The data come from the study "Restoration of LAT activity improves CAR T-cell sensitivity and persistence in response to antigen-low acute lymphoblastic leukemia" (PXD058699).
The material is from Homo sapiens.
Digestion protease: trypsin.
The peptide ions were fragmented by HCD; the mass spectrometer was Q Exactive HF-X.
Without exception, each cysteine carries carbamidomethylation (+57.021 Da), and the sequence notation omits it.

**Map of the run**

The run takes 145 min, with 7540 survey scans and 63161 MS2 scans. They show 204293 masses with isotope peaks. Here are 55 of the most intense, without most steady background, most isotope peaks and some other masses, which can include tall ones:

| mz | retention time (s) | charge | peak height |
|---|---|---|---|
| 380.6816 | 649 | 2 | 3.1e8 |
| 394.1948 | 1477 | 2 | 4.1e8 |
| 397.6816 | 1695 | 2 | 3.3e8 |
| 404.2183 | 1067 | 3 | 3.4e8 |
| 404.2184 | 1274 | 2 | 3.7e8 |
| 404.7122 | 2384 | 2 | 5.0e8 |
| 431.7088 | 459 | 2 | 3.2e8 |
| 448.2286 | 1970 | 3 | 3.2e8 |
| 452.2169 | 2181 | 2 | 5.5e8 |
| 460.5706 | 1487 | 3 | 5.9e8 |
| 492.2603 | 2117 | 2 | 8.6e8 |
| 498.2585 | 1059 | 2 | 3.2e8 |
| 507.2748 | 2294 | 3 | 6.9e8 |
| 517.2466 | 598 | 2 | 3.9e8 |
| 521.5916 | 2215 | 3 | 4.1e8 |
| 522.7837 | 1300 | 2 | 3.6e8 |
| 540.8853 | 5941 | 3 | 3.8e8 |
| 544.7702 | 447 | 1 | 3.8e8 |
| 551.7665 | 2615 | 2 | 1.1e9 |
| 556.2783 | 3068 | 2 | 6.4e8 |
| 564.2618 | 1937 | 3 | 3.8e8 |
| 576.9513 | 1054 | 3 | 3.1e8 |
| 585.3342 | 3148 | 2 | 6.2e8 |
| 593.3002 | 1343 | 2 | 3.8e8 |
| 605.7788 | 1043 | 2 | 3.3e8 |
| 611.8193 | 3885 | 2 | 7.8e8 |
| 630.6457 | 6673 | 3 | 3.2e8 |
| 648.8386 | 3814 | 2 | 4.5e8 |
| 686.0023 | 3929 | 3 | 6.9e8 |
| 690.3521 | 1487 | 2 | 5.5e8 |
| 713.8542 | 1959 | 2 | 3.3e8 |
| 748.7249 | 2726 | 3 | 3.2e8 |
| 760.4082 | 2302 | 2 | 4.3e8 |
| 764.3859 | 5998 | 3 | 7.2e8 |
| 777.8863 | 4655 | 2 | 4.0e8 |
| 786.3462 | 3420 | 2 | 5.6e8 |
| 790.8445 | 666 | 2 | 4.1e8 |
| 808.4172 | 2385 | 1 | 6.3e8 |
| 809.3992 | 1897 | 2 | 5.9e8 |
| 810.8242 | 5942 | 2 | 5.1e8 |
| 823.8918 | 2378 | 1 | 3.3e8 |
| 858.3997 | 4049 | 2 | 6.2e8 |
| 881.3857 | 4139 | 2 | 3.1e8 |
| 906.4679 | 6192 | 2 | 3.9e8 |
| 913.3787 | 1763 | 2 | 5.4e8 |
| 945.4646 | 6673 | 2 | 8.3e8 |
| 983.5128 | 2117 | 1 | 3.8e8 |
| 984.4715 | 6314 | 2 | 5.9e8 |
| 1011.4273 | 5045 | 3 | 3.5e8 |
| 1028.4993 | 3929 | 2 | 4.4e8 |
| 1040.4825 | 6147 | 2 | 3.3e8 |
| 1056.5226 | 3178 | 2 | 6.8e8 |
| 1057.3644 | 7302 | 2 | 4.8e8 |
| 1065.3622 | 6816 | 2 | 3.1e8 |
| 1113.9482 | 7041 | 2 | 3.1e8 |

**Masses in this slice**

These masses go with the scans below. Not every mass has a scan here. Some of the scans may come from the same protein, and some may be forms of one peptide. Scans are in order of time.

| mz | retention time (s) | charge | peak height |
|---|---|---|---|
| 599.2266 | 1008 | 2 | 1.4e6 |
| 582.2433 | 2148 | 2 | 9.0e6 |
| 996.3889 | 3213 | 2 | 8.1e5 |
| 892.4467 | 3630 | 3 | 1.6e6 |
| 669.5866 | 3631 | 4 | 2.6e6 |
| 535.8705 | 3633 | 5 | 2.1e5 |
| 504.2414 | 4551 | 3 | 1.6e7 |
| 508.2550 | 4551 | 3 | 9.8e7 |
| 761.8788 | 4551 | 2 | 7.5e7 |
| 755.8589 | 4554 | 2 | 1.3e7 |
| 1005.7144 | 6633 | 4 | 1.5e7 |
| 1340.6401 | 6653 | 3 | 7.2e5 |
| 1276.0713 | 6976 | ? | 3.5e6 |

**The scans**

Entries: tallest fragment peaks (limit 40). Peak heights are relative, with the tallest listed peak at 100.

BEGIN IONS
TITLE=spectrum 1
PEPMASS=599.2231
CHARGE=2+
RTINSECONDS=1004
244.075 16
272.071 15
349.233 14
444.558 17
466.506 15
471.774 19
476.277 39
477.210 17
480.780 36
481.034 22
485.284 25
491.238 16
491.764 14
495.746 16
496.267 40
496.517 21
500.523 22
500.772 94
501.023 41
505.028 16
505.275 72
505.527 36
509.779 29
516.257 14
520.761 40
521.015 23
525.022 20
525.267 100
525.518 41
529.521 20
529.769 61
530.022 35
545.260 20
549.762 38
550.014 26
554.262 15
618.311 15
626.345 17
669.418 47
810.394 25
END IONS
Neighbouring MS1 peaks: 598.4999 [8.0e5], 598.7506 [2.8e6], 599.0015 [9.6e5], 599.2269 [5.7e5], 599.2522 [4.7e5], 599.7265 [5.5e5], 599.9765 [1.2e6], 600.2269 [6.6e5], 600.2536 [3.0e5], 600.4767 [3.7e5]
Assigned peaks: [(626.345, "y5"), (810.394, "y7-98"), (272.071, "b2-18")]
Possible sequences:
1) ECDS[+79.9663]PSYQK[+4.0251], more likely than not, 65%

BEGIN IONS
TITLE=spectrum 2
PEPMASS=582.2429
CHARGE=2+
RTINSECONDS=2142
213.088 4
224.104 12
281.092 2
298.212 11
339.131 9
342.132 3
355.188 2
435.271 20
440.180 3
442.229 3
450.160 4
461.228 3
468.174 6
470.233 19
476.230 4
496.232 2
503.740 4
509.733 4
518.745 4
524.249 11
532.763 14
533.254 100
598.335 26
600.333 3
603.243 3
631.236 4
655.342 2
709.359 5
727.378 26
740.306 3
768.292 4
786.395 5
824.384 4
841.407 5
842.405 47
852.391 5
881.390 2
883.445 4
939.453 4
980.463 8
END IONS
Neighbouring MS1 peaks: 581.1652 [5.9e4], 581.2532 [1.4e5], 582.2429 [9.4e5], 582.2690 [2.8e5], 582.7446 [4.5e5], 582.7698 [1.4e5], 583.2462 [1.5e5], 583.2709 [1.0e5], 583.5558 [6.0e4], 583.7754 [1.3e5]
Assigned peaks: none
Possible sequences: unassigned

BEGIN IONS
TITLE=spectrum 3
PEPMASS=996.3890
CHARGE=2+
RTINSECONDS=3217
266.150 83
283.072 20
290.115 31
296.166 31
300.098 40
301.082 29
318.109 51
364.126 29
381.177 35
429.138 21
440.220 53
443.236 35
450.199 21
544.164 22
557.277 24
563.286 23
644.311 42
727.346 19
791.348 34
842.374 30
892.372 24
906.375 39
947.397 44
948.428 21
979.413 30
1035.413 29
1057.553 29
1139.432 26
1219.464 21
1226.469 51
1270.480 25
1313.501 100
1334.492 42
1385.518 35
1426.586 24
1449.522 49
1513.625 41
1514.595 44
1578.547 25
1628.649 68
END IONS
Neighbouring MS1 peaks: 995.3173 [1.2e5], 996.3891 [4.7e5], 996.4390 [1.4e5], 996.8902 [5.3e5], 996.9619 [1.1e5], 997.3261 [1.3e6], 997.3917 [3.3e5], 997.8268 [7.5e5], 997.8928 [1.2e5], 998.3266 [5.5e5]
Assigned peaks: [(296.166, "y2"), (440.220, "y4"), (892.372, "y8"), (979.413, "y9"), (1139.432, "y10"), (1226.469, "y11"), (1313.501, "y12"), (1426.586, "y13"), (1513.625, "y14"), (1628.649, "y15"), (364.126, "b3"), (266.150, "b3-98"), (381.177, "b4-98"), (947.397, "prec-98^2+")]
Possible sequences:
1) S[+79.9663]PVDSLSSCSSSYDGSDR[+6.0201], almost certain, 99%

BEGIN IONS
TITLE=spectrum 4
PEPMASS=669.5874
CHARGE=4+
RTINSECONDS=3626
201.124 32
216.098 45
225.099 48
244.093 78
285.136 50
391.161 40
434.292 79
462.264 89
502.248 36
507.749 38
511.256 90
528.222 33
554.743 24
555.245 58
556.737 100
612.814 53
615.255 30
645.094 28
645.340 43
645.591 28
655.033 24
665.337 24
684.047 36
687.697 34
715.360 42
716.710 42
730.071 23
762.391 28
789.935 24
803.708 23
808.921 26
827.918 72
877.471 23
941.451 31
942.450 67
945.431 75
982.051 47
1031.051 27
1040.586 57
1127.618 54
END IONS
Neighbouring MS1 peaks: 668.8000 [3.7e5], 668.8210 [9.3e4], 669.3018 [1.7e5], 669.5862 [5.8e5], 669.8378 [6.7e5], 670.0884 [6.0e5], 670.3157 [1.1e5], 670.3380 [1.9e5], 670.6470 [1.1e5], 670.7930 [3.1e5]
Assigned peaks: [(434.292, "y4"), (511.256, "y8^2+"), (1031.051, "y18^2+"), (687.697, "y18^3+"), (716.710, "y19^3+"), (762.391, "y20^3+"), (244.093, "b2"), (391.161, "b3"), (528.222, "b4"), (615.255, "b5"), (827.918, "b15^2+"), (462.264, "y8-98^2+"), (502.248, "y8-18^2+"), (982.051, "y18-98^2+"), (216.098, "a2"), (645.094, "prec-98^4+"), (665.337, "prec-17^4+"), (225.099, "int(HS)"), (285.136, "int(FH)"), (645.340, "prec-98^4+ iso1"), (645.591, "prec-98^4+ iso2")]
Possible sequences:
1) NEFHSPIGLTR[+6.0201]PSPDER[+6.0201]ES[+79.9663]PSVK[+4.0251], highly likely, 90%

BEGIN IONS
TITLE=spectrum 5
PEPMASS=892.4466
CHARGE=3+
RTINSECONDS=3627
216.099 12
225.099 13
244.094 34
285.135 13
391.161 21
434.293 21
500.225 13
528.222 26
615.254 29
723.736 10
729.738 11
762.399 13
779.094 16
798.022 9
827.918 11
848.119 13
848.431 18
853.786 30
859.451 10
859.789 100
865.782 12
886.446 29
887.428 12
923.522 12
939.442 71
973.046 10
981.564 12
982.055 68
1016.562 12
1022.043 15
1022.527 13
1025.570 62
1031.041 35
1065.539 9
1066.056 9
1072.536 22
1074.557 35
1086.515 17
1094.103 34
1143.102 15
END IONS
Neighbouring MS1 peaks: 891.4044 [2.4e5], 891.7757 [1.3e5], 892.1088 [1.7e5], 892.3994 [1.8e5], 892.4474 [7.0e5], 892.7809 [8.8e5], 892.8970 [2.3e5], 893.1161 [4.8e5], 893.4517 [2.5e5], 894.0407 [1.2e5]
Same neutral mass as scan 4, in a different charge state and at about the same time. Recurring here: that scan's b2, b3, b4, b5, b15^2+, y4, y18^2+ and y20^3+.
Assigned peaks: [(434.293, "y4"), (1031.041, "y18^2+"), (1074.557, "y19^2+"), (762.399, "y20^3+"), (244.094, "b2"), (391.161, "b3"), (528.222, "b4"), (615.254, "b5"), (827.918, "b15^2+"), (923.522, "y8-98"), (982.055, "y18-98^2+"), (1022.043, "y18-18^2+"), (1022.527, "y18-17^2+"), (1025.570, "y19-98^2+"), (1094.103, "y20-98^2+"), (1072.536, "b19-98^2+"), (216.099, "a2"), (500.225, "a4"), (859.789, "prec-98^3+"), (886.446, "prec-18^3+"), (225.099, "int(HS)"), (285.135, "int(FH)")]
Possible sequences:
1) NEFHSPIGLTR[+6.0201]PSPDER[+6.0201]ES[+79.9663]PSVK[+4.0251], highly likely, 90%

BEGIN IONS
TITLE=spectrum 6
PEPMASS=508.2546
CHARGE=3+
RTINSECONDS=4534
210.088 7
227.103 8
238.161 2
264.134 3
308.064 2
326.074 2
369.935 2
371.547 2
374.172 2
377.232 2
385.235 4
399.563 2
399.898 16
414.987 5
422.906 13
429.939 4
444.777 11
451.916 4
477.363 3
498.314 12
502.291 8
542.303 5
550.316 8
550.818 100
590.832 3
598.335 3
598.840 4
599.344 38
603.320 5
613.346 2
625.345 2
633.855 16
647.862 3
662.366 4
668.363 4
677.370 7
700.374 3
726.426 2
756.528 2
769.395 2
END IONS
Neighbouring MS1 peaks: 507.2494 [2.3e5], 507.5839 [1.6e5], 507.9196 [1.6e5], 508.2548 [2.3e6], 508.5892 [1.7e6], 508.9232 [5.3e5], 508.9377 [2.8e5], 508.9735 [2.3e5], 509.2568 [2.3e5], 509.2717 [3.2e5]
Assigned peaks: [(238.161, "y2"), (498.314, "y4"), (613.346, "y5"), (726.426, "y6"), (444.777, "y7^2+"), (502.291, "y8^2+"), (550.818, "y9^2+"), (599.344, "y10^2+"), (399.898, "y10^3+"), (326.074, "b3"), (542.303, "y9-17^2+"), (590.832, "y10-17^2+"), (633.855, "y11-98^2+"), (677.370, "y12-98^2+"), (308.064, "b3-18"), (603.320, "int(PDR[+6.0201]ID)"), (700.374, "int(PPDR[+6.0201]ID)")]
Possible sequences:
1) ASS[+79.9663]PPDR[+6.0201]IDIFGR[+6.0201], almost certain, 98%

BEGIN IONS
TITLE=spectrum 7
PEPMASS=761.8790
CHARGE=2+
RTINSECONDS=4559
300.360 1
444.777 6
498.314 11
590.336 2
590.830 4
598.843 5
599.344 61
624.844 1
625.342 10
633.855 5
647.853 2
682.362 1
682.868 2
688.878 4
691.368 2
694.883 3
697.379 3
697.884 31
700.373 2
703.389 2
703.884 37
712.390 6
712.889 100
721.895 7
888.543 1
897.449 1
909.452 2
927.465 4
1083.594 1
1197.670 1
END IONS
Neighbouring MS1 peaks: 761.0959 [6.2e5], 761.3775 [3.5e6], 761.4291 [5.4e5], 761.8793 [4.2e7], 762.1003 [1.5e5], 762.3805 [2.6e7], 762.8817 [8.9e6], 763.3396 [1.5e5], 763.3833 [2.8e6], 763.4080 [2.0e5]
Assigned peaks: [(498.314, "y4"), (888.543, "y7"), (444.777, "y7^2+"), (1197.670, "y10"), (599.344, "y10^2+"), (1083.594, "y9-17"), (590.336, "y10-18^2+"), (590.830, "y10-17^2+"), (633.855, "y11-98^2+"), (927.465, "b9-98"), (712.889, "prec-98^2+"), (700.373, "int(PPDR[+6.0201]ID)")]
Possible sequences:
1) ASS[+79.9663]PPDR[+6.0201]IDIFGR[+6.0201], about even, 45%

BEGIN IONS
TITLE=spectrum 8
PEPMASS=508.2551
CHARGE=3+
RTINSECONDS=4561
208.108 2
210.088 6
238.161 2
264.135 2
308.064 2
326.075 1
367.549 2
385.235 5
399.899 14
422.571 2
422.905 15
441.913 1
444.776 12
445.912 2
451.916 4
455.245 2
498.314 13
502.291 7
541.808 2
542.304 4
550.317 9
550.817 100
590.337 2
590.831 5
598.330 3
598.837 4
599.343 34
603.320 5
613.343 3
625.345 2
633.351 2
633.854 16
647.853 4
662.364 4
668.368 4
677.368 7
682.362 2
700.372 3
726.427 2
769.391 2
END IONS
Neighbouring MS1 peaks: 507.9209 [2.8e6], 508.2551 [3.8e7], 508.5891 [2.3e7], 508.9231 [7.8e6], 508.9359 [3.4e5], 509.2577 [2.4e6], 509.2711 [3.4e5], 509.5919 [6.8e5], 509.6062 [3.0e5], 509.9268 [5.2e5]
The same precursor as scan 6 and at about the same time. The peaks in common include scan 6's y4, y5, y6, y7^2+, y8^2+, y9^2+, y10^2+ and y10^3+.
Assigned peaks: [(238.161, "y2"), (498.314, "y4"), (613.343, "y5"), (726.427, "y6"), (444.776, "y7^2+"), (502.291, "y8^2+"), (550.817, "y9^2+"), (599.343, "y10^2+"), (399.899, "y10^3+"), (326.075, "b3"), (541.808, "y9-18^2+"), (542.304, "y9-17^2+"), (590.337, "y10-18^2+"), (590.831, "y10-17^2+"), (633.854, "y11-98^2+"), (677.368, "y12-98^2+"), (308.064, "b3-18"), (603.320, "int(PDR[+6.0201]ID)"), (700.372, "int(PPDR[+6.0201]ID)")]
Possible sequences:
1) ASS[+79.9663]PPDR[+6.0201]IDIFGR[+6.0201], almost certain, 98%

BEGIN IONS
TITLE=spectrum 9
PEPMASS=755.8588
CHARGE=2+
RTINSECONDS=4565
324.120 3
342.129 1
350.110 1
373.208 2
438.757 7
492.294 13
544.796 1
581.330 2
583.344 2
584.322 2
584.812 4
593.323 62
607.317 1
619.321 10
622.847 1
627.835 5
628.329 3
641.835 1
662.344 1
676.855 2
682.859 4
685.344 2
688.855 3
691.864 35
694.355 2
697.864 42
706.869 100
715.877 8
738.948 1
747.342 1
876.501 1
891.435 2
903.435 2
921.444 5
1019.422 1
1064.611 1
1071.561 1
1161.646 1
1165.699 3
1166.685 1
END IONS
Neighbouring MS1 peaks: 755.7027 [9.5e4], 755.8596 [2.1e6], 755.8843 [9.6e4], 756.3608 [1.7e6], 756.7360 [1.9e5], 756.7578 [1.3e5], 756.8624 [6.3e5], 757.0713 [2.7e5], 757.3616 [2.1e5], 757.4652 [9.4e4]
Against scan 6, the neutral mass is about 12.04 Da lighter. Moved by the same mass, divided by the ion's charge: that scan's y7^2+ to 438.757, y9^2+ to 544.796, y10^2+ to 593.323.
Assigned peaks: [(492.294, "y4"), (607.317, "y5"), (876.501, "y7"), (438.757, "y7^2+"), (544.796, "y9^2+"), (593.323, "y10^2+"), (1019.422, "b9"), (1071.561, "y9-17"), (584.322, "y10-18^2+"), (584.812, "y10-17^2+"), (627.835, "y11-98^2+"), (921.444, "b9-98"), (706.869, "prec-98^2+"), (747.342, "prec-17^2+"), (694.355, "int(PPDRID)")]
Possible sequences:
1) ASS[+79.9663]PPDRIDIFGR, highly likely, 95%

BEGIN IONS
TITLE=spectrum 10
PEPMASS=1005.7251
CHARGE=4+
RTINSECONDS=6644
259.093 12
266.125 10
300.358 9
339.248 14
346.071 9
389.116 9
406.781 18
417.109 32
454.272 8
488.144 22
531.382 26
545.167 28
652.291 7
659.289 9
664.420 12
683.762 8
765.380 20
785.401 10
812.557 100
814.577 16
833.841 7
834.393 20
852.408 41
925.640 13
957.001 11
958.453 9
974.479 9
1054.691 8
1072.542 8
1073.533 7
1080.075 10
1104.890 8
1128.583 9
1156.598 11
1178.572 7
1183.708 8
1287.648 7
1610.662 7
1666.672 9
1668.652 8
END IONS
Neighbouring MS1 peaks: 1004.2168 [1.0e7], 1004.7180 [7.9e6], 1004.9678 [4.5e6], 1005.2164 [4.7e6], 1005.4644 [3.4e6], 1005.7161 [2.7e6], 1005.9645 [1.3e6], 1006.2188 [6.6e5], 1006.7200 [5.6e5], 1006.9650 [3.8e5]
Assigned peaks: [(531.382, "y5"), (812.557, "y8"), (406.781, "y8^2+"), (925.640, "y9"), (1054.691, "y10"), (1183.708, "y11"), (266.125, "b2"), (652.291, "b6"), (765.380, "b7"), (852.408, "b8"), (1287.648, "b13"), (834.393, "b8-18"), (259.093, "int(EE)")]
Possible sequences:
1) HQAPSMLSPGPALSS[+79.9663]DSDK[+4.0251]EGEDEGTEEELPALPVLAK[+4.0251], less likely, 30%
2) HQAPSMLSPGPALSSDS[+79.9663]DK[+4.0251]EGEDEGTEEELPALPVLAK[+4.0251], less likely, 30%
3) HQAPSMLSPGPALS[+79.9663]SDSDK[+4.0251]EGEDEGTEEELPALPVLAK[+4.0251], less likely, 20%
4) HQAPSMLSPGPALSSDSDK[+4.0251]EGEDEGT[+79.9663]EEELPALPVLAK[+4.0251], less likely, 10%
The doubt is over which residue is modified.

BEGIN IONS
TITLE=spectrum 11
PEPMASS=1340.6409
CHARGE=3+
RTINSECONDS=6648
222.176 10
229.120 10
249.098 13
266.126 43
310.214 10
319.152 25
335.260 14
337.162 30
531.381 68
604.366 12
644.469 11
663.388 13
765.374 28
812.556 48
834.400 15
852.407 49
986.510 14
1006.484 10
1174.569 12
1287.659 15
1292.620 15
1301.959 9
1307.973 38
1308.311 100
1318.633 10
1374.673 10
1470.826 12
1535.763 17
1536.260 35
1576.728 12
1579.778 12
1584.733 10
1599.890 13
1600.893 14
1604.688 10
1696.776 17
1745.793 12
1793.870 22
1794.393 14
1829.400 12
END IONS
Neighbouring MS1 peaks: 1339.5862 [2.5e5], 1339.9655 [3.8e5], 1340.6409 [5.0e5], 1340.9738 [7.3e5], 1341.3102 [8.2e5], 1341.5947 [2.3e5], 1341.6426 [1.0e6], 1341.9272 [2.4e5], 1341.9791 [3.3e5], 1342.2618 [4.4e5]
Assigned peaks: [(222.176, "y2"), (335.260, "y3"), (531.381, "y5"), (644.469, "y6"), (812.556, "y8"), (1470.826, "y14"), (1599.890, "y15"), (1584.733, "y30^2+"), (1793.870, "y34^2+"), (266.126, "b2"), (337.162, "b3"), (765.374, "b7"), (852.407, "b8"), (1006.484, "b10"), (1174.569, "b12"), (1287.659, "b13"), (1374.673, "b14"), (1576.728, "b16"), (1604.688, "b30^2+"), (1535.763, "y30-98^2+"), (249.098, "b2-17"), (319.152, "b3-18"), (834.400, "b8-18"), (1307.973, "prec-98^3+"), (310.214, "int(LPV)"), (1308.311, "prec-98^3+ iso1"), (1536.260, "y30-98^2+ iso1"), (1600.893, "y15 iso1")]
Possible sequences:
1) HQAPSMLSPGPALSSDS[+79.9663]DK[+4.0251]EGEDEGTEEELPALPVLAK[+4.0251], about even, 50%
2) HQAPSMLSPGPALSS[+79.9663]DSDK[+4.0251]EGEDEGTEEELPALPVLAK[+4.0251], less likely, 25%
3) HQAPSMLSPGPALS[+79.9663]SDSDK[+4.0251]EGEDEGTEEELPALPVLAK[+4.0251], less likely, 10%
The doubt is over which residue is modified.

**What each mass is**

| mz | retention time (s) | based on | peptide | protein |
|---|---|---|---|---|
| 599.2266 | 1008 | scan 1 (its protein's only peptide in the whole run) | ECDS[+79.9663]PSYQK[+4.0251] (uncertain) | CT45A1 (or a close relative), if the peptide is right (rests on one peptide) |
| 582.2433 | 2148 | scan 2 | not assigned | - |
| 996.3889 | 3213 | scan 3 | S[+79.9663]PVDSLSSCSSSYDGSDR[+6.0201] | MEF2C |
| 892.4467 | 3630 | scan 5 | NEFHSPIGLTR[+6.0201]PSPDER[+6.0201]ES[+79.9663]PSVK[+4.0251] | MEF2C |
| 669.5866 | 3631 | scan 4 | NEFHSPIGLTR[+6.0201]PSPDER[+6.0201]ES[+79.9663]PSVK[+4.0251] | MEF2C |
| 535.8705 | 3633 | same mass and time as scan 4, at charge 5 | NEFHSPIGLTR[+6.0201]PSPDER[+6.0201]ES[+79.9663]PSVK[+4.0251] | MEF2C |
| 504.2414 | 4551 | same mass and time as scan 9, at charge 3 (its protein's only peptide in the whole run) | ASS[+79.9663]PPDRIDIFGR | ARGLU1 (rests on one peptide) |
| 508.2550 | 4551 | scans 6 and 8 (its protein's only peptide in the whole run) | ASS[+79.9663]PPDR[+6.0201]IDIFGR[+6.0201] | ARGLU1 (rests on one peptide) |
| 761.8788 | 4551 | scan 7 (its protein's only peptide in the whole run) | ASS[+79.9663]PPDR[+6.0201]IDIFGR[+6.0201] (only a guess) | ARGLU1, if the peptide is right (rests on one peptide) |
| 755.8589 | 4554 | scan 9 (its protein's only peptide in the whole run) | ASS[+79.9663]PPDRIDIFGR | ARGLU1 (rests on one peptide) |
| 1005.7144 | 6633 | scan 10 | HQAPSMLSPGPALSS[+79.9663]DSDK[+4.0251]EGEDEGTEEELPALPVLAK[+4.0251] (site uncertain) | MAPKBP1 |
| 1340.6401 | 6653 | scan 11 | HQAPSMLSPGPALSSDS[+79.9663]DK[+4.0251]EGEDEGTEEELPALPVLAK[+4.0251] (site uncertain) | MAPKBP1 |
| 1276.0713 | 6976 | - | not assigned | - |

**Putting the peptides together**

- Scans 3, 4 and 5: 2 peptides of Myocyte-specific enhancer factor 2C (MEF2C, Q06413). These scans cover residues 419-436 and 441-463 of its 473 residues.